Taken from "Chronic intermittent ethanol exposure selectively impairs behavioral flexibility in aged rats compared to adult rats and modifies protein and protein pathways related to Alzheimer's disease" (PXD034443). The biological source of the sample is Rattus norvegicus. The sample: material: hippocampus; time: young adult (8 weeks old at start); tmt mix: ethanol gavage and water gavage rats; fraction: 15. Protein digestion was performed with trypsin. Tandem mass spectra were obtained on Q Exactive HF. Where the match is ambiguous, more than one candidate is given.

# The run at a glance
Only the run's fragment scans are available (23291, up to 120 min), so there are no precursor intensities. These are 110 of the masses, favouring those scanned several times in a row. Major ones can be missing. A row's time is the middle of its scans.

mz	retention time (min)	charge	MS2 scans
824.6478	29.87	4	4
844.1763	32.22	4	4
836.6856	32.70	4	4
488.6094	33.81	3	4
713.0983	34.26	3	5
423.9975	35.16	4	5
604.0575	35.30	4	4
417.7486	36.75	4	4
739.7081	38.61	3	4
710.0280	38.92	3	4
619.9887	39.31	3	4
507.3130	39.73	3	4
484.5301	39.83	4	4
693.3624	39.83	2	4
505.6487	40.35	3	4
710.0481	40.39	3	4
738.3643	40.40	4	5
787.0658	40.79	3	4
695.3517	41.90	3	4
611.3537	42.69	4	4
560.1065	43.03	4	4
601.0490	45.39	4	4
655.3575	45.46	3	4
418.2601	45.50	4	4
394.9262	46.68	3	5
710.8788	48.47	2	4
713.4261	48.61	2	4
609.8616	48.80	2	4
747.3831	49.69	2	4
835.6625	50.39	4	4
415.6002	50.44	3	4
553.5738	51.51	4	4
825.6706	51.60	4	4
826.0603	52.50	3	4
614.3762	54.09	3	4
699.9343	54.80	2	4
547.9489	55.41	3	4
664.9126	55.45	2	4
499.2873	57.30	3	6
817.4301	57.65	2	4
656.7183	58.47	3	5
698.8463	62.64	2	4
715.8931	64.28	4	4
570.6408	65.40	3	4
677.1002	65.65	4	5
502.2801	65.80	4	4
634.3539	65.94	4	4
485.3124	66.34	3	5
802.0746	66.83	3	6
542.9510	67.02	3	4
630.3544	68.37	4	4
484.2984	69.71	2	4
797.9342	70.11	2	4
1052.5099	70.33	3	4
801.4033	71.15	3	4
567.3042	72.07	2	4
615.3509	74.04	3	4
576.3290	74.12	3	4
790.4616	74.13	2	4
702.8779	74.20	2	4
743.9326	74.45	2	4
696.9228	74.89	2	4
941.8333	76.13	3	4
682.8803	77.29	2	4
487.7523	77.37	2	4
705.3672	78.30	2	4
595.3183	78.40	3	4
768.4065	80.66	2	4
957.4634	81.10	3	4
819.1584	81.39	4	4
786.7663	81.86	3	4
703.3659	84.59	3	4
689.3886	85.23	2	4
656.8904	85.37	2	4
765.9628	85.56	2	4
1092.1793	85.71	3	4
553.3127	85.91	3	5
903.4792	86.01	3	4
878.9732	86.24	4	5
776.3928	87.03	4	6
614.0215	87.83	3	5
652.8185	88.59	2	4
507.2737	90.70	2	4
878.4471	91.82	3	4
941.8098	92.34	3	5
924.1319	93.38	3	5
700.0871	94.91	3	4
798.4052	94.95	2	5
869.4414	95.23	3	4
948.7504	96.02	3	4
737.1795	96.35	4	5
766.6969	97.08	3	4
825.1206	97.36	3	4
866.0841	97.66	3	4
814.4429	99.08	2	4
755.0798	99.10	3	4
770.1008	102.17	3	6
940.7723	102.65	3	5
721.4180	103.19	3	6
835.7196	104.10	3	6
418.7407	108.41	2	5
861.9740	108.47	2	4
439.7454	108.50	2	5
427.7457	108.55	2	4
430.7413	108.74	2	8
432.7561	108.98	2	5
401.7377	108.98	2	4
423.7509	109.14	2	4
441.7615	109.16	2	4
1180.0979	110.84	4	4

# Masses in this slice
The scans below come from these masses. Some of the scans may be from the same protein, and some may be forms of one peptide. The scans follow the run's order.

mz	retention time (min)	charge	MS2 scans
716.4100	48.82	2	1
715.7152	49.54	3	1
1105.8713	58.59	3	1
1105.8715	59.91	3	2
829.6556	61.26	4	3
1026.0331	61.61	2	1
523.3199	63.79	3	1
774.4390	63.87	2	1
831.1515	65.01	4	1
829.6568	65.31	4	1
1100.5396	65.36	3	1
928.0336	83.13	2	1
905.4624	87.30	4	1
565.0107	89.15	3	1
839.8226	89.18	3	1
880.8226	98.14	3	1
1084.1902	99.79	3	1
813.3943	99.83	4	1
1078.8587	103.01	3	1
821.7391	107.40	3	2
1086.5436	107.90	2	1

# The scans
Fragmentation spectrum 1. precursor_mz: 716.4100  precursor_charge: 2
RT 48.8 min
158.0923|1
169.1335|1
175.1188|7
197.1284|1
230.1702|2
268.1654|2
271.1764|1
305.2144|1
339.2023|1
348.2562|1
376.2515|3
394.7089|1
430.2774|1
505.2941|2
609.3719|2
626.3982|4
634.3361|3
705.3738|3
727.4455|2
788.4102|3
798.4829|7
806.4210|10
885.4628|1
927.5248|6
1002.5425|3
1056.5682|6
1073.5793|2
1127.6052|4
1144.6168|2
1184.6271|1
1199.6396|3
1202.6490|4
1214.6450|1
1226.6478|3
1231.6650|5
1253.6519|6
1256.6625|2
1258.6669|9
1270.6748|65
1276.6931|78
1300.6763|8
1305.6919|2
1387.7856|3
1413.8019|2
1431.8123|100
Identified fragments:
1431.8123  prec
806.4210  b5
798.4829  y8
175.1188  y1
1056.5682  y10
927.5248  y9
626.3982  y6
376.2515  b1
1002.5425  b7
705.3738  b4
788.4102  b5-H2O
634.3361  b3
505.2941  b2
1144.6168  b9
727.4455  y7
1073.5793  b8
609.3719  y6-NH3
271.1764  y2-NH3
885.4628  b6-H2O
305.2144  cleaved tag
348.2562  a1
158.0923  y1-NH3
430.2774  y4
Top candidate: [TMTpro]-AEEATPVAALR
Confidence: 99%
Source protein: Erythrocyte membrane protein band 4.1-like 3 (Epb41l3, A6KF70)

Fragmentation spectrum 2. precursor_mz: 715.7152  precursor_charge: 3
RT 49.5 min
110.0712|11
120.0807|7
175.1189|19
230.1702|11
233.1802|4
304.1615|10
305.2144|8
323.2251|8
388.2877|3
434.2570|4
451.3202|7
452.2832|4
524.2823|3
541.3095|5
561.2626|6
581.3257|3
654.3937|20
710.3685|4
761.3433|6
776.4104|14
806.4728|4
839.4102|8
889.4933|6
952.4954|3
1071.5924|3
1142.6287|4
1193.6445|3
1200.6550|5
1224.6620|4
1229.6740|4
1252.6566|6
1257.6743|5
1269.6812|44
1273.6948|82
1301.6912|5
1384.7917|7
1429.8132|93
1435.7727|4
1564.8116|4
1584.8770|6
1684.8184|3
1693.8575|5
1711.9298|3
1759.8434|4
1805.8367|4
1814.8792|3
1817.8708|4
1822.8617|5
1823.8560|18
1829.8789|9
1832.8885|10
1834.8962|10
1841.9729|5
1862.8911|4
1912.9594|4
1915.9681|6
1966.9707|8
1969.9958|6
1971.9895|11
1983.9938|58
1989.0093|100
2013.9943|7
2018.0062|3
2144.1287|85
Identified fragments:
175.1189  y1
304.1615  y2
305.2144  cleaved tag
839.4102  b4
1384.7917  b6
120.0807  imm F
561.2626  y4
761.3433  y6
1584.8770  b8
1693.8575  y11
1841.9729  b10
1564.8116  y10
452.2832  b1
1435.7727  y9
710.3685  b3
1193.6445  y7
952.4954  b5
581.3257  b2
Top candidate: [TMTpro]-FEEEIK[TMTpro]AEQEER
Confidence: 90%
Source protein: EF-hand domain-containing protein D2 (Efhd2, Q4FZY0)

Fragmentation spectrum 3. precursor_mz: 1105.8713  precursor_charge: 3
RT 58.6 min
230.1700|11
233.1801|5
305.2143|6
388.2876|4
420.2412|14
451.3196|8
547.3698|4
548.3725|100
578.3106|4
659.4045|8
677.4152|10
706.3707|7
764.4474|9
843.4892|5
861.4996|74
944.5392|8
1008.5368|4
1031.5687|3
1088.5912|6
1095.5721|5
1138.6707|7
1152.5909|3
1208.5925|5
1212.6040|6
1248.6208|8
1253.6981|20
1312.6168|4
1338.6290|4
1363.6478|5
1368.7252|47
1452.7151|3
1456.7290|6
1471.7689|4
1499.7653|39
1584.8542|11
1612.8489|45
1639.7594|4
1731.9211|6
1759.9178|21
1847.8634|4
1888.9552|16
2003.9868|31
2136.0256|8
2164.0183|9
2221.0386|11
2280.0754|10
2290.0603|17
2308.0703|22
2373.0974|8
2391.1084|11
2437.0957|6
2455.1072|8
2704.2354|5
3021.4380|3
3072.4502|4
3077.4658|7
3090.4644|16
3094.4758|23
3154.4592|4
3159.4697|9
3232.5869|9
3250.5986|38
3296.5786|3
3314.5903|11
Identified fragments:
548.3725  y2
861.4996  y5
1368.7252  b7
1612.8489  b9
1499.7653  b8
2003.9868  b12
2308.0703  b15
1759.9178  b10
1253.6981  b6
2290.0603  b15-H2O
1888.9552  b11
420.2412  b1
2221.0386  b14
2391.1084  b16-CH4SO
1584.8542  a9
2280.0754  a15
677.4152  y3
2164.0183  b13
764.4474  y4
451.3196  y1
944.5392  y6-CH4SO
2136.0256  a13
1248.6208  y9-CH4SO
2455.1072  b16
659.4045  y3-H2O
706.3707  b4
1138.6707  b5
305.2143  cleaved tag
2437.0957  b16-H2O
1088.5912  y8-CH4SO
1731.9211  a10
2704.2354  b19-CH4SO
1363.6478  y10-CH4SO
843.4892  y5-H2O
1095.5721  y7
1639.7594  y12-CH4SO
578.3106  b3
1312.6168  y9
1471.7689  a8
1008.5368  y6
1031.5687  y7-CH4SO
1152.5909  y8
Top candidate: [TMTpro]-DSAQK[TMTpro]DDMIFEDC[Carbamidomethyl]GSM[Oxidation]PSEPK[TMTpro]
Confidence: 99%
Source protein: Sodium/potassium-transporting ATPase subunit beta-1 (Atp1b1, P07340)

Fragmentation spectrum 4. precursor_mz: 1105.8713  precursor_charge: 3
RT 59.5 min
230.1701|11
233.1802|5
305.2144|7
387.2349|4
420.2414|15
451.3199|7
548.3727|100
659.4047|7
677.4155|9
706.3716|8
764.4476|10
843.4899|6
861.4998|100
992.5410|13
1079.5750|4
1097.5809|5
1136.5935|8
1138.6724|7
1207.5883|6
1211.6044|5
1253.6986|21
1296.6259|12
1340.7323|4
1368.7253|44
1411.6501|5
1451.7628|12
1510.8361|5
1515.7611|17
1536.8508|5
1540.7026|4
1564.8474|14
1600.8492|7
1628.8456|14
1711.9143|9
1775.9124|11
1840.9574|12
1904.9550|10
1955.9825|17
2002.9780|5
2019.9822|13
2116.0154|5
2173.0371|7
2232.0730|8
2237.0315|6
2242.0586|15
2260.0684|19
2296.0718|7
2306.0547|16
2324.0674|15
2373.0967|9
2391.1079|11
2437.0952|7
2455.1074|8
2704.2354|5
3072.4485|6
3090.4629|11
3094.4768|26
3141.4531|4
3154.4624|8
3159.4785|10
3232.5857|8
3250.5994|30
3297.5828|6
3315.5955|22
The same precursor as scan 3. A modification may sit on another residue here, which would move the fragments between the two sites. Recurring here: that scan's b6, b7, b16, y1, y2, y3, y4 and y5.
Identified fragments:
548.3727  y2
861.4998  y5
1368.7253  b7
3315.5955  prec
1253.6986  b6
2260.0684  b15-CH4SO
1955.9825  b12-CH4SO
1515.7611  b8
2306.0547  b15-H2O
420.2414  b1
2324.0674  b15
1628.8456  b9
1564.8474  b9-CH4SO
2019.9822  b12
992.5410  y6
1451.7628  b8-CH4SO
1840.9574  b11-CH4SO
1296.6259  y9
1775.9124  b10
2391.1079  b16-CH4SO
1904.9550  b11
764.4476  y4
1711.9143  b10-CH4SO
677.4155  y3
2455.1074  b16
1136.5935  y8
706.3716  b4
2173.0371  b14-CH4SO
1600.8492  a9
451.3199  y1
2437.0952  b16-H2O
659.4047  y3-H2O
2296.0718  a15
1138.6724  b5
305.2144  cleaved tag
843.4899  y5-H2O
2237.0315  b14
1411.6501  y10
2116.0154  b13-CH4SO
2704.2354  b19-CH4SO
1079.5750  y7
1540.7026  y11
1340.7323  a7
Top candidate: [TMTpro]-DSAQK[TMTpro]DDM[Oxidation]IFEDC[Carbamidomethyl]GSMPSEPK[TMTpro]
Confidence: 99%
Source protein: Sodium/potassium-transporting ATPase subunit beta-1 (Atp1b1, P07340)

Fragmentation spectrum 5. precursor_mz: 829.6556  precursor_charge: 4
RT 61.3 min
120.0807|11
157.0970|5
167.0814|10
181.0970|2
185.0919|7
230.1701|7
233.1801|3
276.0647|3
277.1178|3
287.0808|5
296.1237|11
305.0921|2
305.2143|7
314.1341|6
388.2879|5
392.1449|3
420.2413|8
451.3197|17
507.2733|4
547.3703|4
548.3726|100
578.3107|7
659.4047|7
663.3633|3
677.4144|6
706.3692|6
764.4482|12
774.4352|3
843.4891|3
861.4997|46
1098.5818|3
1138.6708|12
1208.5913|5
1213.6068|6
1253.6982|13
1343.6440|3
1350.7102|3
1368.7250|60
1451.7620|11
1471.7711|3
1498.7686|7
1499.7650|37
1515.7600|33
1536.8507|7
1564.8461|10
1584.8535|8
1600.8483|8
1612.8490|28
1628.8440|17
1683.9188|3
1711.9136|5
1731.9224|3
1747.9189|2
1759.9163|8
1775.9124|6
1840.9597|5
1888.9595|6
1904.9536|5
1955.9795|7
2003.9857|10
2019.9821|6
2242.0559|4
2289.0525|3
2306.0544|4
The same neutral mass as scan 3, in a different charge state, but 3 min later. A modification may sit on another residue here, which would move the fragments between the two sites. The peaks in common include that scan's b5, b6, b7, y1, y2, y3, y4 and y5.
Identified fragments:
548.3726  y2
1368.7250  b7
861.4997  y5
1515.7600  b8
1628.8440  b9
451.3197  y1
1253.6982  b6
764.4482  y4
1138.6708  b5
1451.7620  b8-CH4SO
120.0807  imm F
296.1237  int(PSE-H2O)
167.0814  int(PS-H2O)
1564.8461  b9-CH4SO
1600.8483  a9
420.2413  b1
305.2143  cleaved tag
185.0919  int(PS)
659.4047  y3-H2O
578.3107  b3
1955.9795  b12-CH4SO
314.1341  int(PSE)
706.3692  b4
677.4144  y3
1775.9124  b10
2019.9821  b12
157.0970  int(PS-CO)
1711.9136  b10-CH4SO
1904.9536  b11
1840.9597  b11-CH4SO
287.0808  int(C[Carbamidomethyl]GS-H2O)
507.2733  b2
2306.0544  b15-H2O
276.0647  int(DC[Carbamidomethyl])
277.1178  int(FE)
392.1449  int(FED)
843.4891  y5-H2O
1350.7102  b7-H2O
663.3633  int(K[TMTpro]DD)
1747.9189  a10
305.0921  int(C[Carbamidomethyl]GS)
Top candidate: [TMTpro]-DSAQK[TMTpro]DDM[Oxidation]IFEDC[Carbamidomethyl]GSMPSEPK[TMTpro]
Confidence: 60%
Alternative assignments: [TMTpro]-DSAQK[TMTpro]DDMIFEDC[Carbamidomethyl]GSM[Oxidation]PSEPK[TMTpro] [40%]
Too few site-determining ions to place the modification firmly.
Source protein: Sodium/potassium-transporting ATPase subunit beta-1 (Atp1b1, P07340)

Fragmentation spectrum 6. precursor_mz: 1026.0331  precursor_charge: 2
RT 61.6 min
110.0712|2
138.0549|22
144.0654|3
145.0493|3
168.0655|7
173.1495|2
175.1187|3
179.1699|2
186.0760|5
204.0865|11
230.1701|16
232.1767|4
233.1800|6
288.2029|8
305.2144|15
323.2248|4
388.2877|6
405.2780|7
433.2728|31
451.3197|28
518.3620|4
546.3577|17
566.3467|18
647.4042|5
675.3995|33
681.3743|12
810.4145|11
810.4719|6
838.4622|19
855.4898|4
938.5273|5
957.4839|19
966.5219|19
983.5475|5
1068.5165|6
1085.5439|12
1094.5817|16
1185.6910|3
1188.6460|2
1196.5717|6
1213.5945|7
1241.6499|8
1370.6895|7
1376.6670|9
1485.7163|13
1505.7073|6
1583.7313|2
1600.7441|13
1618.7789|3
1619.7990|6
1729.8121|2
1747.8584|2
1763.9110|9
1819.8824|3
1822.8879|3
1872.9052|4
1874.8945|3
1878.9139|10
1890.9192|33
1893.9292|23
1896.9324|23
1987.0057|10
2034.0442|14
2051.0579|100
Identified fragments:
2051.0579  prec
675.3995  b3
433.2728  b1
451.3197  y1
966.5219  b5
838.4622  b4
957.4839  y5
566.3467  y2
546.3577  b2
1094.5817  b6
305.2144  cleaved tag
1485.7163  b9
1600.7441  b10
1085.5439  y6
681.3743  y3
810.4145  y4
1376.6670  y8
1241.6499  b7
1213.5945  y7
405.2780  a1
1370.6895  b8
1505.7073  y9
1068.5165  y6-NH3
810.4719  a4
1196.5717  y7-NH3
938.5273  a5
647.4042  a3
518.3620  a2
1618.7789  y10
1583.7313  b10-NH3
Top candidate: [TMTpro]-QLEYQQFEDDK[TMTpro]
Confidence: 99%
Source protein: Erythrocyte membrane protein band 4.1-like 3 (Epb41l3, A6KF70)

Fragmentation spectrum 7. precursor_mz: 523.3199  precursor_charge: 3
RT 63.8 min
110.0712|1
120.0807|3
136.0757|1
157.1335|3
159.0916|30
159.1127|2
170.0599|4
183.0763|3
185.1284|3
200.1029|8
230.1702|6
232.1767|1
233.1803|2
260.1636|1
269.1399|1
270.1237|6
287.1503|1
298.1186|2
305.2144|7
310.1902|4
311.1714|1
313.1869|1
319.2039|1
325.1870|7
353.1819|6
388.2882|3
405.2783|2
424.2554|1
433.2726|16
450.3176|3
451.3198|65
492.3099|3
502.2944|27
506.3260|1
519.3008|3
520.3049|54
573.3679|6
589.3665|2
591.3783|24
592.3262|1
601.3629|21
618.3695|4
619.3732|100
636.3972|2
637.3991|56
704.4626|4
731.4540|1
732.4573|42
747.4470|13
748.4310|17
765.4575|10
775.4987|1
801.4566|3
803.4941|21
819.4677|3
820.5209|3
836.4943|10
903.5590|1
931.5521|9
Identified fragments:
619.3732  b3
451.3198  y1
637.3991  y2
520.3049  b2
732.4573  b4
159.0916  imm W
502.2944  b2-H2O
591.3783  a3
601.3629  b3-H2O
803.4941  b5
748.4310  y3-NH3
433.2726  b1
747.4470  y3-H2O
765.4575  y3
836.4943  y4
931.5521  b6
200.1029  int(AQ)
305.2144  cleaved tag
704.4626  a4
157.1335  int(IA-CO)
185.1284  int(IA)
492.3099  a2
819.4677  y4-NH3
405.2783  a1
903.5590  a6
313.1869  int(IAQ)
775.4987  a5
319.2039  y2^2+
Top candidate: [TMTpro]-QSVIAQWK[TMTpro]
Confidence: 99%
Source protein: Fatty-acid amide hydrolase 1 (Faah, P97612)

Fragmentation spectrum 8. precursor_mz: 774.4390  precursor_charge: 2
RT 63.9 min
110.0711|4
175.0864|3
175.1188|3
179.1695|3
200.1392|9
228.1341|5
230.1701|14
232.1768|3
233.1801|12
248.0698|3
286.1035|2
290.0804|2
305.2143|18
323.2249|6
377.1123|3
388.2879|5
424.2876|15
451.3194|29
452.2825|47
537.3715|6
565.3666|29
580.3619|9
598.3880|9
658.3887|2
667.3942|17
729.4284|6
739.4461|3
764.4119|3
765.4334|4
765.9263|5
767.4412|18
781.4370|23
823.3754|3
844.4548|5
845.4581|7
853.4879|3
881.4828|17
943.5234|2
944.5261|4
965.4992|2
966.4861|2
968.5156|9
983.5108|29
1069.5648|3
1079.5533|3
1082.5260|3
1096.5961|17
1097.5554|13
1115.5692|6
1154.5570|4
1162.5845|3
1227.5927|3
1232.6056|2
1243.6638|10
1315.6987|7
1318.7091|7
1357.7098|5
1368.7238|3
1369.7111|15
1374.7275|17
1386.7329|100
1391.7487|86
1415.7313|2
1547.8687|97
Identified fragments:
1547.8687  prec
452.2825  b1
451.3194  y1
565.3666  b2
983.5108  y5
781.4370  y4
767.4412  b3
305.2143  cleaved tag
667.3942  y3
1096.5961  y6
881.4828  b4
424.2876  a1
1097.5554  b6
968.5156  b5
580.3619  y2
537.3715  a2
765.9263  prec-NH3^2+
765.4334  prec-H2O^2+
853.4879  a4
1079.5533  b6-H2O
1069.5648  a6
739.4461  a3
764.4119  y4-NH3
965.4992  y5-H2O
966.4861  y5-NH3
Top candidate: [TMTpro]-FIW[Oxidation]NSEK[TMTpro]
Confidence: 90%
Source protein: Sodium/potassium-transporting ATPase subunit beta-1 (Atp1b1, P07340)

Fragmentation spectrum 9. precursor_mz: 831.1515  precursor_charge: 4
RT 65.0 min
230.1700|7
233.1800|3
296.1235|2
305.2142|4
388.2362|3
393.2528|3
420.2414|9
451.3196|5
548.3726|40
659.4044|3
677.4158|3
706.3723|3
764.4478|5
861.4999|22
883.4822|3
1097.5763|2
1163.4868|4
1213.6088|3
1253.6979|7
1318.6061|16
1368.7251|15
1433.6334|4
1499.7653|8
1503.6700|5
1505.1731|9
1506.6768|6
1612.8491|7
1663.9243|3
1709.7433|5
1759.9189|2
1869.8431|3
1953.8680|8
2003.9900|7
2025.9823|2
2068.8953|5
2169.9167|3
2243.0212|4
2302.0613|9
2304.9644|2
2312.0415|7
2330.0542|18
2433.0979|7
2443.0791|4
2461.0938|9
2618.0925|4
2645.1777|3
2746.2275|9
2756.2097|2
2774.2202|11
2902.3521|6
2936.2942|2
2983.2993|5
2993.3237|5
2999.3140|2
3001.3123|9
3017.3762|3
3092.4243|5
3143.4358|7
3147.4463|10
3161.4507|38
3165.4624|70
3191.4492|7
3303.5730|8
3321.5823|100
Relative to scan 3, the neutral mass is about 5.98 Da heavier. Shared peaks include scan 3's b8, b9, b10, y1, y2, y3, y4 and y5. Shifted by that mass: that scan's b16 to 2461.0938.
Identified fragments:
3321.5823  prec
548.3726  y2
861.4999  y5
2330.0542  b15
1368.7251  b7
2774.2202  b19
2746.2275  a19
2461.0938  b16
420.2414  b1
2302.0613  a15
1499.7653  b8
1953.8680  y14
1253.6979  b6
2433.0979  a16
1612.8491  b9
2312.0415  b15-H2O
2902.3521  y20
451.3196  y1
764.4478  y4
2068.8953  y15
1709.7433  y12
2243.0212  b14
305.2142  cleaved tag
1433.6334  y10
2443.0791  b16-H2O
659.4044  y3-H2O
706.3723  b4
2645.1777  b18
677.4158  y3
2025.9823  b12
2756.2097  b19-H2O
1759.9189  b10
Top candidate: [TMTpro]-DSAQK[TMTpro]DDMIFEDC[Carbamidomethyl]GSMPSEPK[TMTpro] with a sodium ion in place of a proton (+21.982 Da) (unlocalised)
Confidence: 90%
Source protein: Sodium/potassium-transporting ATPase subunit beta-1 (Atp1b1, P07340)

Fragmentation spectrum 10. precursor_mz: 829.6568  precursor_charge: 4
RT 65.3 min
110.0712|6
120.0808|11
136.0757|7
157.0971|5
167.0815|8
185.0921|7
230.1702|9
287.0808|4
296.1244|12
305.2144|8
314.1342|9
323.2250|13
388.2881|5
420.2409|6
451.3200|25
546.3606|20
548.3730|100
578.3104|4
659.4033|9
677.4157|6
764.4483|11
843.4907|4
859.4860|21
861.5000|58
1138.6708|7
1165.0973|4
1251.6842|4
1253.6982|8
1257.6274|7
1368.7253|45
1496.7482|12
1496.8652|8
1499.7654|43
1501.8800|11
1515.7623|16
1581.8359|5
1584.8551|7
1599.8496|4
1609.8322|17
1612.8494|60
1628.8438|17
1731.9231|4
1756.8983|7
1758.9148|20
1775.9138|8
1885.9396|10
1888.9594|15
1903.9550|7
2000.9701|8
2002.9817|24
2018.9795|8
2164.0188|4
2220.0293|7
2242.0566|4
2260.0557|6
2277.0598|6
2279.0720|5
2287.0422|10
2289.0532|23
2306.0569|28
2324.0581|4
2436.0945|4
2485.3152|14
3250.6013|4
Same neutral mass as scan 3, at another charge, but 7 min later. A modification may sit on another residue here, which would move the fragments between the two sites. The peaks in common include that scan's b5, b6, b7, y1, y2, y3, y4 and y5.
Identified fragments:
548.3730  y2
861.5000  y5
1368.7253  b7
2306.0569  b15-H2O
451.3200  y1
1628.8438  b9
1515.7623  b8
296.1244  int(PSE-H2O)
764.4483  y4
120.0808  imm F
659.4033  y3-H2O
314.1342  int(PSE)
1253.6982  b6
305.2144  cleaved tag
1775.9138  b10
167.0815  int(PS-H2O)
1138.6708  b5
185.0921  int(PS)
677.4157  y3
2260.0557  b15-CH4SO
420.2409  b1
157.0971  int(PS-CO)
578.3104  b3
2324.0581  b15
843.4907  y5-H2O
Top candidate: [TMTpro]-DSAQK[TMTpro]DDM[Oxidation]IFEDC[Carbamidomethyl]GSMPSEPK[TMTpro]
Confidence: 65%
Alternative assignments: [TMTpro]-DSAQK[TMTpro]DDMIFEDC[Carbamidomethyl]GSM[Oxidation]PSEPK[TMTpro] [35%]
Too few site-determining ions to place the modification firmly.
Source protein: Sodium/potassium-transporting ATPase subunit beta-1 (Atp1b1, P07340)

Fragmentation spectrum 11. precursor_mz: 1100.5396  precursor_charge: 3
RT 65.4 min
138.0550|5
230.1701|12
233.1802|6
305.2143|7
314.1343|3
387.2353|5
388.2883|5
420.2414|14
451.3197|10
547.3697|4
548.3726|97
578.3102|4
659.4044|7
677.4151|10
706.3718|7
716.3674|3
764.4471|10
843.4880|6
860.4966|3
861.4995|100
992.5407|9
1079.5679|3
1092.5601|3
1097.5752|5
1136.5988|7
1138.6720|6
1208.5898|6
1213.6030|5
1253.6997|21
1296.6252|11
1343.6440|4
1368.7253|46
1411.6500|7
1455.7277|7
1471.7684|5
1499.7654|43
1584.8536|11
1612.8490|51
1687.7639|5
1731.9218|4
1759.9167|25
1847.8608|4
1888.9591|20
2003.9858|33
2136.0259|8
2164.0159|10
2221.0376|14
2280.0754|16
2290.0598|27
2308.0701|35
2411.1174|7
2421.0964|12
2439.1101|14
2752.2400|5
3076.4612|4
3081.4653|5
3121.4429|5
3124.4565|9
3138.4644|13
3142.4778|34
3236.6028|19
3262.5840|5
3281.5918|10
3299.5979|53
Against scan 3, this peptide measures about 16.00 Da lighter. The peaks in common include scan 3's b13, b14, b15, y1, y2, y3, y4 and y5. Shifted by that mass: that scan's b16 to 2439.1101, y6 to 992.5407, y7 to 1079.5679, y8 to 1136.5988, y9 to 1296.6252.
Identified fragments:
861.4995  y5
548.3726  y2
3299.5979  prec
1612.8490  b9
1368.7253  b7
1499.7654  b8
2308.0701  b15
2003.9858  b12
2290.0598  b15-H2O
1759.9167  b10
1253.6997  b6
1888.9591  b11
2280.0754  a15
420.2414  b1
2221.0376  b14
2439.1101  b16
2421.0964  b16-H2O
1584.8536  a9
1296.6252  y9
2164.0159  b13
764.4471  y4
451.3197  y1
677.4151  y3
992.5407  y6
2136.0259  a13
706.3718  b4
305.2143  cleaved tag
659.4044  y3-H2O
2411.1174  a16
1411.6500  y10
1136.5988  y8
1138.6720  b5
843.4880  y5-H2O
2752.2400  b19
1471.7684  a8
1687.7639  y12
1731.9218  a10
578.3102  b3
1079.5679  y7
314.1343  int(PSE)
Top candidate: [TMTpro]-DSAQK[TMTpro]DDMIFEDC[Carbamidomethyl]GSMPSEPK[TMTpro]
Confidence: 99%
Source protein: Sodium/potassium-transporting ATPase subunit beta-1 (Atp1b1, P07340)

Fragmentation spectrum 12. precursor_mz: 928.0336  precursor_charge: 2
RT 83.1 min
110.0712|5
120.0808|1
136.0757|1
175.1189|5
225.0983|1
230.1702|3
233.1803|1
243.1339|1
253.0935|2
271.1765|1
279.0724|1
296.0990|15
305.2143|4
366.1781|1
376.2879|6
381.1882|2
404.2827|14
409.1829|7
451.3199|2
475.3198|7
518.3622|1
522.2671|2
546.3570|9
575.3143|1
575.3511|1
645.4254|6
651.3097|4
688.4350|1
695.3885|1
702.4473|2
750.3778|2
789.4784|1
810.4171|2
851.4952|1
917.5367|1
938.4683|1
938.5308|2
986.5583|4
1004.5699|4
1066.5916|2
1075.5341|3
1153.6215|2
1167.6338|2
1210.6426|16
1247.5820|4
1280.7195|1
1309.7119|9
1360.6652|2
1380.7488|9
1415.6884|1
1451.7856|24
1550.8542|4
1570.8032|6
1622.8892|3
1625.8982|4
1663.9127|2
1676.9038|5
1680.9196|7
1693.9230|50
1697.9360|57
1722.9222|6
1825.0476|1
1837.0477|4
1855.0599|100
Identified fragments:
1855.0599  prec
1451.7856  y14
1210.6426  y11
404.2827  b1
1380.7488  y13
546.3570  b3
1309.7119  y12
475.3198  b2
645.4254  b4
376.2879  a1
175.1189  y1
305.2143  cleaved tag
986.5583  b8-H2O
1004.5699  b8
1153.6215  y10
938.5308  y8
702.4473  b5
1066.5916  y9
1663.9127  b14-NH3
1167.6338  b9
575.3511  y5
851.4952  y7
136.0757  imm Y
917.5367  b7
789.4784  b6
271.1765  y2-NH3
688.4350  y6
1280.7195  b10
518.3622  a3
Top candidate: [TMTpro]-VAAVGSQSYLSSILR
Confidence: 99%
Source protein: Phosphofurin acidic cluster sorting protein 1 (Pacs1, O88588)

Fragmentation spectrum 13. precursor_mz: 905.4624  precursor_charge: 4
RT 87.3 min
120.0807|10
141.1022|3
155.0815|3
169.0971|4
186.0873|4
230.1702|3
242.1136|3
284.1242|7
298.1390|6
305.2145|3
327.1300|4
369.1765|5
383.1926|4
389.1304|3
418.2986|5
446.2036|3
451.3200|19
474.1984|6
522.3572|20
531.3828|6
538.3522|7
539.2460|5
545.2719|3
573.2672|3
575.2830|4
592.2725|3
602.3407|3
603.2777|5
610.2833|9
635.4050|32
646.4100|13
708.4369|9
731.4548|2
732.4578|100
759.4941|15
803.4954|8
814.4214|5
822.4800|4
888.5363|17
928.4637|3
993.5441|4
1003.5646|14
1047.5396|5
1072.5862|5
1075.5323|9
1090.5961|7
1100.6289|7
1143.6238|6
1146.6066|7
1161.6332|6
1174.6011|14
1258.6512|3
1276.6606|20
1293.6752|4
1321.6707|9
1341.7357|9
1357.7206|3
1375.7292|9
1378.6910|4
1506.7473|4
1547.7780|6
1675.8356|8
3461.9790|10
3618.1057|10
Identified fragments:
732.4578  y4
635.4050  y3
1276.6606  b9
451.3200  y1
888.5363  b5
759.4941  b4
1003.5646  b6
646.4100  b3
1341.7357  y11
1375.7292  b10
803.4954  y5
1675.8356  b13
538.3522  y2
1090.5961  b7
284.1242  int(PGE)
1100.6289  y8
531.3828  b2
1143.6238  b8-H2O
298.1390  int(PAE)
1547.7780  b12
1161.6332  b8
369.1765  int(PAEA)
1072.5862  b7-H2O
418.2986  b1
539.2460  int(PGSPAE)
603.2777  int(PGEVGY)
169.0971  int(PA)
383.1926  int(PGEV)
155.0815  int(PG)
1258.6512  b9-H2O
242.1136  int(PGS)
1357.7206  b10-H2O
305.2145  cleaved tag
141.1022  int(PA-CO)
389.1304  int(DSAD)
Top candidate: [TMTpro]-LIDLEDSADVGDQPGEVGYPGSPAEAPPSK[TMTpro]
Confidence: 99%
Source protein: RALBP1 associated Eps domain containing 1 (Reps1, A0ABK0LDV5)

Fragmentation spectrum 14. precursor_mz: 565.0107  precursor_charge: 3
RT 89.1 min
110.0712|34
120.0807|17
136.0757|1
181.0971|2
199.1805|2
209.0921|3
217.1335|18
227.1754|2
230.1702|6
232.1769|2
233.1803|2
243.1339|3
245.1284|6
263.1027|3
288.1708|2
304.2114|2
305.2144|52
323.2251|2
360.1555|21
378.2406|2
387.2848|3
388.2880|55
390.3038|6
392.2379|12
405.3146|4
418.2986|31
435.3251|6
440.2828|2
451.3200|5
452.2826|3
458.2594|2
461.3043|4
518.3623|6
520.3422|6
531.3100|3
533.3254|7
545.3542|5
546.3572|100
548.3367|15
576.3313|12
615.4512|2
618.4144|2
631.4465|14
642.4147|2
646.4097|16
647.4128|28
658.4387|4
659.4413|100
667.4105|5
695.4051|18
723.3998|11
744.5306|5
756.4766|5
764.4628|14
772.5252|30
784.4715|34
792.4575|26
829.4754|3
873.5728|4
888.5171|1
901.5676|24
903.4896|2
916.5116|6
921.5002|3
Identified fragments:
659.4413  b3
546.3572  b2
305.2144  cleaved tag
418.2986  b1
772.5252  b4
792.4575  y4
901.5676  b5
217.1335  int(PF-CO)
695.4051  y3
120.0807  imm F
548.3367  y2
631.4465  a3
518.3623  a2
390.3038  a1
245.1284  int(PF)
744.5306  a4
451.3200  y1
873.5728  a5
921.5002  y5
243.1339  int(LE)
531.3100  y2-NH3
199.1805  int(LL-CO)
642.4147  b3-NH3
903.4896  y5-H2O
227.1754  int(LL)
Top candidate: [TMTpro]-LQLLEPFD[Dehydrated]K[TMTpro]
Confidence: 90%
Source protein: Aconitate hydratase, mitochondrial (Aco2, Q9ER34)

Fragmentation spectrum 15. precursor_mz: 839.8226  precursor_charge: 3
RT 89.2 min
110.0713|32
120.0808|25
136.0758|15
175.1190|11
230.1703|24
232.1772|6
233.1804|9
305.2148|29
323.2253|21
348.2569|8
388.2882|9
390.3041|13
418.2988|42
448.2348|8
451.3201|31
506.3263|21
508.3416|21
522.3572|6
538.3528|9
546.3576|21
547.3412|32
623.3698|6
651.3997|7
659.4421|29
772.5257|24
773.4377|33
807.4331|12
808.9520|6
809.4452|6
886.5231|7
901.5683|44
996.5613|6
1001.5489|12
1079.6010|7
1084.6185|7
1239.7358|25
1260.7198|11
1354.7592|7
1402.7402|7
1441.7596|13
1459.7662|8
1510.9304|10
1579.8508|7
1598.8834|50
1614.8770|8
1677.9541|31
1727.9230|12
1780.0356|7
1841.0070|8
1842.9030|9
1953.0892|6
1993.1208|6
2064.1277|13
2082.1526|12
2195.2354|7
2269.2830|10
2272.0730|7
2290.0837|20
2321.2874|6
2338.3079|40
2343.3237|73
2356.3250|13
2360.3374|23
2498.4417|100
Relative to scan 14, the neutral mass is about 824.44 Da heavier. The peaks in common include scan 14's b1, b2, b3, b4, b5 and y1.
Identified fragments:
1598.8834  y8-H2O
901.5683  b5
418.2988  b1
451.3201  y1
659.4421  b3
305.2148  cleaved tag
120.0808  imm F
1239.7358  y5-H2O
772.5257  b4
508.3416  y2
546.3576  b2
390.3041  a1
807.4331  y4-H2O
1727.9230  y9-H2O
2082.1526  y12-H2O
1260.7198  b8
1841.0070  y10-H2O
1354.7592  y6-H2O
623.3698  y3
996.5613  b11-H2O^2+
808.9520  y8^2+
Top candidate: [TMTpro]-LQLLEPFDK[TMTpro]W[Oxidation]DGK[TMTpro]
Confidence: 60%
Alternative assignments: [TMTpro]-LQLLEP[Oxidation]FDK[TMTpro]WDGK[TMTpro] [10%]; something else [30%]
Too few site-determining ions to place the modification firmly.
Source protein: Aconitate hydratase, mitochondrial (Aco2, Q9ER34), if the peptide is right

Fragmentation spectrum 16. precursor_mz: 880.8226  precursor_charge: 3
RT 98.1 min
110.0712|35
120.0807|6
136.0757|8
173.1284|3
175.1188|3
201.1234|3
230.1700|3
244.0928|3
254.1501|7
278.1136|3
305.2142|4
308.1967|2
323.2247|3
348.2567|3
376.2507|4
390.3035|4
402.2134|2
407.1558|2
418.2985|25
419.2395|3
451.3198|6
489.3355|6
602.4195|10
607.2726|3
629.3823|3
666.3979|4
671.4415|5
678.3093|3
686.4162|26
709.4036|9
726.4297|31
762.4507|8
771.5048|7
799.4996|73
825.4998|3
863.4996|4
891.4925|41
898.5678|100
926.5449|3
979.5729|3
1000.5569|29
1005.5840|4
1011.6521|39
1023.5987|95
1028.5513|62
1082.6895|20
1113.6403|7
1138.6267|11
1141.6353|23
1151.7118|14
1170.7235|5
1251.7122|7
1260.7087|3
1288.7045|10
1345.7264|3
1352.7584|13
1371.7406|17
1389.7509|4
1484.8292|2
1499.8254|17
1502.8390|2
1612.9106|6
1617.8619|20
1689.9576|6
Identified fragments:
1023.5987  y9
1028.5513  b6
891.4925  b5
110.0712  imm H
726.4297  y6
1000.5569  a6
1141.6353  b7
1617.8619  b11
1499.8254  y13
1371.7406  b9-H2O
1352.7584  y12
1138.6267  y10
602.4195  b3
1288.7045  b8
709.4036  y6-NH3
762.4507  b4
1251.7122  y11
1113.6403  a7
1612.9106  y14
120.0807  imm F
489.3355  b2
1389.7509  b9
376.2507  b1
863.4996  a5
305.2142  cleaved tag
1005.5840  y9-H2O
419.2395  y3
201.1234  int(TV)
1260.7087  a8
629.3823  y5
825.4998  y7
926.5449  y8
348.2567  a1
175.1188  y1
173.1284  int(TV-CO)
308.1967  int(PPL)
402.2134  y3-NH3
1502.8390  b10
1484.8292  b10-H2O
Top candidate: [TMTpro]-ALLC[Carbamidomethyl]EHLFTLDPTVPPLPFR
Confidence: 99%
Source protein: Fatty-acid amide hydrolase 1 (Faah, P97612)

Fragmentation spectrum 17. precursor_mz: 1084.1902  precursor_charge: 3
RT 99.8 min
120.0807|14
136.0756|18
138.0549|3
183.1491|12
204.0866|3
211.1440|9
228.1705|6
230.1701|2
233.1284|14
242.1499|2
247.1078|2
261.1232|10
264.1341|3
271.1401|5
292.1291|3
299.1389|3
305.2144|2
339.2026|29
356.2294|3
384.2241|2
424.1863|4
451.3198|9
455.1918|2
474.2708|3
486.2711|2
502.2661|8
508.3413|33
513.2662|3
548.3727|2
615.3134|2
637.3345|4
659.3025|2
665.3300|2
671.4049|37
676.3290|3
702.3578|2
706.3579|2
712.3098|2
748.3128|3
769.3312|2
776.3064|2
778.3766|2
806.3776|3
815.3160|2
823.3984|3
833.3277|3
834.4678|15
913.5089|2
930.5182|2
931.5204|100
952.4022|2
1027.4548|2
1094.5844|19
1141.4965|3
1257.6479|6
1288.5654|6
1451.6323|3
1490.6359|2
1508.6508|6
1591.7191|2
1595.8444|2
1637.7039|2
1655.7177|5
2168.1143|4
Identified fragments:
931.5204  y5
671.4049  y3
508.3413  y2
339.2026  int(PLQ)
1094.5844  y6
136.0756  imm Y
834.4678  y4
233.1284  int(YP-CO)
120.0807  imm F
183.1491  int(PL-CO)
261.1232  int(YP)
451.3198  y1
211.1440  int(PL)
502.2661  int(PLQY)
1257.6479  y7
1288.5654  b12
1508.6508  b14
271.1401  b3
1655.7177  b15
424.1863  int(YYP)
1141.4965  b11
823.3984  b7
264.1341  int(QY-CO)
292.1291  int(QY)
356.2294  a4
806.3776  b7-NH3
1451.6323  b13
676.3290  b6
513.2662  b5
305.2144  cleaved tag
1490.6359  b14-H2O
1637.7039  b15-H2O
1027.4548  b9
455.1918  int(QYY)
486.2711  int(FPLQ)
384.2241  b4
665.3300  int(PLQYY)
1591.7191  b15-CH4SO
659.3025  b6-NH3
242.1499  int(LQ)
1595.8444  y10
Top candidate: VGNIEYFGM[Oxidation]GGFYGFPLQYYPYYGK[TMTpro]
Confidence: 99%
Source protein: Sodium/potassium-transporting ATPase subunit beta-1 (Atp1b1, P07340)

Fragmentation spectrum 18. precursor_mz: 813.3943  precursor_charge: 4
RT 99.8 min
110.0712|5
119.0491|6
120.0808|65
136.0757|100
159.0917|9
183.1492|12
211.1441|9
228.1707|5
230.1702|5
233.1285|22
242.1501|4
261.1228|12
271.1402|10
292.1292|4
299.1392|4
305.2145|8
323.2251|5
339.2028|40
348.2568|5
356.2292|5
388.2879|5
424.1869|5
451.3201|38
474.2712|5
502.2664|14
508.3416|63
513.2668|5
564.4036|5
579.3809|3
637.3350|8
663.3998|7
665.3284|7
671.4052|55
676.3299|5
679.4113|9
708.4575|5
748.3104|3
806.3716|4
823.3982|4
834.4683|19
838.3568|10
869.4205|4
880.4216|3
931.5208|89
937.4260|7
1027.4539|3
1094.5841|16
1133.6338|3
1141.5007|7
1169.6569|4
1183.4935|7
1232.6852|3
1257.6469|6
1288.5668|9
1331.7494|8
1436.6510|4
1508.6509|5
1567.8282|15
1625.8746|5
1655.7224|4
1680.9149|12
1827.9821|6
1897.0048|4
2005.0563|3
Same neutral mass as scan 17, at another charge and at about the same time. Shared peaks include scan 17's b15, y1, y2, y3, y4, y5, y6 and y7.
Identified fragments:
136.0757  imm Y
931.5208  y5
120.0808  imm F
508.3416  y2
671.4052  y3
339.2028  int(PLQ)
451.3201  y1
233.1285  int(YP-CO)
834.4683  y4
1094.5841  y6
502.2664  int(PLQY)
261.1228  int(YP)
183.1492  int(PL-CO)
271.1402  b3
211.1441  int(PL)
1288.5668  b12
305.2145  cleaved tag
1141.5007  b11
665.3284  int(PLQYY)
1257.6469  y7
424.1869  int(YYP)
676.3299  b6
1508.6509  b14
513.2668  b5
1655.7224  b15
242.1501  int(LQ)
823.3982  b7
806.3716  b7-NH3
292.1292  int(QY)
880.4216  b8
1027.4539  b9
Top candidate: VGNIEYFGM[Oxidation]GGFYGFPLQYYPYYGK[TMTpro]
Confidence: 99%
Source protein: Sodium/potassium-transporting ATPase subunit beta-1 (Atp1b1, P07340)

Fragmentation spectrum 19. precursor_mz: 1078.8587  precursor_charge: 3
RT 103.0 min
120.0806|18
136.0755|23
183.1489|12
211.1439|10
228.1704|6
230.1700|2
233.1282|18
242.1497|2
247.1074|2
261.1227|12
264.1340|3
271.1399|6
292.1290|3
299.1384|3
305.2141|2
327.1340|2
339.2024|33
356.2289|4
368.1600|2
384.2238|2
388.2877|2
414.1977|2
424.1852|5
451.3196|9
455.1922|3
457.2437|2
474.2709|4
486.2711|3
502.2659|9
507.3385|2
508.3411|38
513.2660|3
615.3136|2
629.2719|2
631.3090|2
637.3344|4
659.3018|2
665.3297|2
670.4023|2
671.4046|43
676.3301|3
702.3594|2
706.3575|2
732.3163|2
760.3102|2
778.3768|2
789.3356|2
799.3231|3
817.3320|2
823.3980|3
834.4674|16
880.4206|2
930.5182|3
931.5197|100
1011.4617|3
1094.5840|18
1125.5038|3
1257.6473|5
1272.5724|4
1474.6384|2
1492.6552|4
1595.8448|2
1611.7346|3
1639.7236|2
Compared with scan 18, this peptide measures about 15.99 Da lighter. Shared peaks include scan 18's b8, y1, y2, y3, y4, y5, y6 and y7. Moved by the same mass: that scan's b9 to 1011.4617, b11 to 1125.5038, b12 to 1272.5724, b14 to 1492.6552, b15 to 1639.7236.
Identified fragments:
931.5197  y5
671.4046  y3
508.3411  y2
339.2024  int(PLQ)
136.0755  imm Y
120.0806  imm F
1094.5840  y6
233.1282  int(YP-CO)
834.4674  y4
183.1489  int(PL-CO)
261.1227  int(YP)
211.1439  int(PL)
502.2659  int(PLQY)
451.3196  y1
271.1399  b3
424.1852  int(YYP)
1257.6473  y7
1272.5724  b12
1492.6552  b14
356.2289  a4
264.1340  int(QY-CO)
299.1384  int(YY-CO)
823.3980  b7
292.1290  int(QY)
676.3301  b6
1611.7346  a15
513.2660  b5
1125.5038  b11
455.1922  int(QYY)
1011.4617  b9
486.2711  int(FPLQ)
665.3297  int(PLQYY)
1639.7236  b15
880.4206  b8
305.2141  cleaved tag
414.1977  int(GNIE)
659.3018  b6-NH3
368.1600  int(YFG)
384.2238  b4
1474.6384  b14-H2O
242.1497  int(LQ)
1595.8448  y10
327.1340  int(YY)
Top candidate: VGNIEYFGMGGFYGFPLQYYPYYGK[TMTpro]
Confidence: 99%
Source protein: Sodium/potassium-transporting ATPase subunit beta-1 (Atp1b1, P07340)

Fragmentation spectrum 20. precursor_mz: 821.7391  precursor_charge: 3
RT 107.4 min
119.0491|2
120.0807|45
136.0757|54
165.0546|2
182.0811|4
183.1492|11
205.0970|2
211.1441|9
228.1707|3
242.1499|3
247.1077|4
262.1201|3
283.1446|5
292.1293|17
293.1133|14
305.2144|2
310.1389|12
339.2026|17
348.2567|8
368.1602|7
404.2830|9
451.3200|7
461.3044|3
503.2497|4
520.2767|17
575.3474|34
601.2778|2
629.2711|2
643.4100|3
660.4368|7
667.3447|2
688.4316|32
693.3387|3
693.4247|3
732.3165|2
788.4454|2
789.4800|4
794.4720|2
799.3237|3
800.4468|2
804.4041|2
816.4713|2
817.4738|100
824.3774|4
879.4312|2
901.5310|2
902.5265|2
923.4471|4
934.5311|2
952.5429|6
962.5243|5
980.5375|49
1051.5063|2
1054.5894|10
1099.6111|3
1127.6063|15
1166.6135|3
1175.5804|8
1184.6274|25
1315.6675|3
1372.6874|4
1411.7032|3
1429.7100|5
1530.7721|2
Identified fragments:
817.4738  b5
136.0757  imm Y
980.5375  b6
120.0807  imm F
575.3474  b3
688.4316  b4
1184.6274  b8
339.2026  int(PLQ)
520.2767  y4
292.1293  y2-H2O
1127.6063  b7
293.1133  y2-NH3
310.1389  y2
183.1492  int(PL-CO)
211.1441  int(PL)
404.2830  b1
660.4368  a4
368.1602  int(YFG)
952.5429  a6
1429.7100  b11
962.5243  b6-H2O
182.0811  y1
789.4800  a5
1372.6874  b10
503.2497  y4-NH3
242.1499  int(LQ)
1315.6675  b9
461.3044  b2
1166.6135  b8-H2O
1411.7032  b11-H2O
1099.6111  a7
262.1201  int(GGF)
667.3447  y5
800.4468  b5-NH3
305.2144  cleaved tag
205.0970  int(FG)
Top candidate: [TMTpro]-VGNIEYFGMGGFYGFPLQY
Confidence: 99%
Source protein: Sodium/potassium-transporting ATPase subunit beta-1 (Atp1b1, P07340)

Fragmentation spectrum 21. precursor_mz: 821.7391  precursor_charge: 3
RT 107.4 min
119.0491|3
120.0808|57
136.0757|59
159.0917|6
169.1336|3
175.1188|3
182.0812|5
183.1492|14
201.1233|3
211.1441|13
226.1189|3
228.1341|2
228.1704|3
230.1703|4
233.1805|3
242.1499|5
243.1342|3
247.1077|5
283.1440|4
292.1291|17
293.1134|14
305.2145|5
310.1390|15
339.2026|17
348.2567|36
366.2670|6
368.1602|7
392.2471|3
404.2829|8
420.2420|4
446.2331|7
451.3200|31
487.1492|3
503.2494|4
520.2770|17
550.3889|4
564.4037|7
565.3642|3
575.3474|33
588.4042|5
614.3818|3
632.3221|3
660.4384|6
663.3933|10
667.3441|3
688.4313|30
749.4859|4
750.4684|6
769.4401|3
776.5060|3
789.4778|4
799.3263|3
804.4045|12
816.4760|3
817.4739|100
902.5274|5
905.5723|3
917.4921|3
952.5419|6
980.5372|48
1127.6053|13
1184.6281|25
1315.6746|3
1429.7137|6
Same precursor as scan 20 and at about the same time. The peaks in common include that scan's b7, b8, b9, b11, y1, y2, y4 and y5.
Identified fragments:
817.4739  b5
136.0757  imm Y
120.0808  imm F
980.5372  b6
575.3474  b3
688.4313  b4
1184.6281  b8
520.2770  y4
339.2026  int(PLQ)
292.1291  y2-H2O
310.1390  y2
183.1492  int(PL-CO)
293.1134  y2-NH3
211.1441  int(PL)
1127.6053  b7
404.2829  b1
368.1602  int(YFG)
660.4384  a4
1429.7137  b11
952.5419  a6
305.2145  cleaved tag
182.0812  y1
242.1499  int(LQ)
503.2494  y4-NH3
789.4778  a5
667.3441  y5
1315.6746  b9
243.1342  int(IE)
228.1341  int(NI)
Top candidate: [TMTpro]-VGNIEYFGMGGFYGFPLQY
Confidence: 99%
Source protein: Sodium/potassium-transporting ATPase subunit beta-1 (Atp1b1, P07340)

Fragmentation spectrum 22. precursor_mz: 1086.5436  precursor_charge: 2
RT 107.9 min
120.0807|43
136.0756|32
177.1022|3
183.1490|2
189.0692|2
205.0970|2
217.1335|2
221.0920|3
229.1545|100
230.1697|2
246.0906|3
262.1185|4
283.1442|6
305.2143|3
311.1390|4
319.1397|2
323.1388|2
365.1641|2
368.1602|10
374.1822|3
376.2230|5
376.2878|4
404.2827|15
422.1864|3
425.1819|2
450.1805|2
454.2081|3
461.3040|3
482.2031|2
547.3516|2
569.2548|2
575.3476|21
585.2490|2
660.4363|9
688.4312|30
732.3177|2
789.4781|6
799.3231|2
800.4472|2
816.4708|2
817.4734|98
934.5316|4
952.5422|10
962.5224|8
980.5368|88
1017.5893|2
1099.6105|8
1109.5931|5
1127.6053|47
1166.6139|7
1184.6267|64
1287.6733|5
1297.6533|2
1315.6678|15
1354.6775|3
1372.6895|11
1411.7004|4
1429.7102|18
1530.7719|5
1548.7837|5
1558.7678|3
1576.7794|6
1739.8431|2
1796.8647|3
Compared with scan 20, this peptide measures about 291.12 Da lighter. The peaks in common include scan 20's b4, b5, b6, b7, b8, b9, b10 and b11. Moved by the same mass: scan 20's y4 to 229.1545 (y2 here), y5 to 376.2230 (y3 here).
Identified fragments:
229.1545  y2
817.4734  b5
980.5368  b6
1184.6267  b8
1127.6053  b7
120.0807  imm F
136.0756  imm Y
688.4312  b4
575.3476  b3
1429.7102  b11
404.2827  b1
1315.6678  b9
1372.6895  b10
368.1602  int(YFG)
952.5422  a6
660.4363  a4
962.5224  b6-H2O
1099.6105  a7
1166.6139  b8-H2O
1576.7794  b12
283.1442  int(YF-CO)
789.4781  a5
1287.6733  a9
1109.5931  b7-H2O
1548.7837  a12
376.2230  y3
376.2878  a1
311.1390  int(YF)
262.1185  int(GGF)
1411.7004  b11-H2O
1796.8647  b14
461.3040  b2
246.0906  int(GMG)
1354.6775  b10-H2O
305.2143  cleaved tag
177.1022  int(FG-CO)
1558.7678  b12-H2O
221.0920  int(YG)
205.0970  int(FG)
800.4472  b5-NH3
547.3516  a3
1739.8431  b13
425.1819  int(GGFY)
189.0692  int(GM)
1297.6533  b9-H2O
Top candidate: [TMTpro]-VGNIEYFGMGGFYGFPL
Confidence: 99%
Source protein: Sodium/potassium-transporting ATPase subunit beta-1 (Atp1b1, P07340)

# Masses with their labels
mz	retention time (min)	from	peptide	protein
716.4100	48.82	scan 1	[TMTpro]-AEEATPVAALR	Epb41l3
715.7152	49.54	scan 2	[TMTpro]-FEEEIK[TMTpro]AEQEER	Efhd2
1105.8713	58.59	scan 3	[TMTpro]-DSAQK[TMTpro]DDMIFEDC[Carbamidomethyl]GSM[Oxidation]PSEPK[TMTpro]	Atp1b1
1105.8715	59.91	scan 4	[TMTpro]-DSAQK[TMTpro]DDM[Oxidation]IFEDC[Carbamidomethyl]GSMPSEPK[TMTpro]	Atp1b1
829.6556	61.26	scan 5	[TMTpro]-DSAQK[TMTpro]DDM[Oxidation]IFEDC[Carbamidomethyl]GSMPSEPK[TMTpro] (site uncertain)	Atp1b1
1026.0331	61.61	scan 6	[TMTpro]-QLEYQQFEDDK[TMTpro]	Epb41l3
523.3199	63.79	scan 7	[TMTpro]-QSVIAQWK[TMTpro]	Faah
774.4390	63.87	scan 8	[TMTpro]-FIW[Oxidation]NSEK[TMTpro]	Atp1b1
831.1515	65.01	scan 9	[TMTpro]-DSAQK[TMTpro]DDMIFEDC[Carbamidomethyl]GSMPSEPK[TMTpro], carrying a sodium ion in place of a proton (+21.982 Da) at an undetermined site	Atp1b1
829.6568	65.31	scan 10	[TMTpro]-DSAQK[TMTpro]DDM[Oxidation]IFEDC[Carbamidomethyl]GSMPSEPK[TMTpro] (site uncertain)	Atp1b1
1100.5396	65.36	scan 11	[TMTpro]-DSAQK[TMTpro]DDMIFEDC[Carbamidomethyl]GSMPSEPK[TMTpro]	Atp1b1
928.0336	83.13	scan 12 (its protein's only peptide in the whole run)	[TMTpro]-VAAVGSQSYLSSILR	Pacs1 (rests on one peptide)
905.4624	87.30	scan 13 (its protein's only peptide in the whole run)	[TMTpro]-LIDLEDSADVGDQPGEVGYPGSPAEAPPSK[TMTpro]	Reps1 (rests on one peptide)
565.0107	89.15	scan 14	[TMTpro]-LQLLEPFD[Dehydrated]K[TMTpro]	Aco2
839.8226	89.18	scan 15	[TMTpro]-LQLLEPFDK[TMTpro]W[Oxidation]DGK[TMTpro] (uncertain)	Aco2, if the peptide is right
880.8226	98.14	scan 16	[TMTpro]-ALLC[Carbamidomethyl]EHLFTLDPTVPPLPFR	Faah
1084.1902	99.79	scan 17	VGNIEYFGM[Oxidation]GGFYGFPLQYYPYYGK[TMTpro]	Atp1b1
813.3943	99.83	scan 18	VGNIEYFGM[Oxidation]GGFYGFPLQYYPYYGK[TMTpro]	Atp1b1
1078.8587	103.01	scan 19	VGNIEYFGMGGFYGFPLQYYPYYGK[TMTpro]	Atp1b1
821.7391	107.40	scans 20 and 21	[TMTpro]-VGNIEYFGMGGFYGFPLQY	Atp1b1
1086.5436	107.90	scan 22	[TMTpro]-VGNIEYFGMGGFYGFPL	Atp1b1

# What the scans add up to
- Scans 1 and 6: 2 peptides of Erythrocyte membrane protein band 4.1-like 3 (Epb41l3, A6KF70). These scans cover residues 79-89 and 509-519 of its 1105 residues.
- Scans 3, 4, 5, 8, 9, 10, 11, 17, 18, 19, 20, 21 and 22: 5 peptides of Sodium/potassium-transporting ATPase subunit beta-1 (Atp1b1, P07340). These scans cover residues 15-21, 114-134 and 225-249 of its 304 residues.
- Scans 7 and 16: 2 peptides of Fatty-acid amide hydrolase 1 (Faah, P97612). These scans cover residues 296-315 and 456-463 of its 579 residues.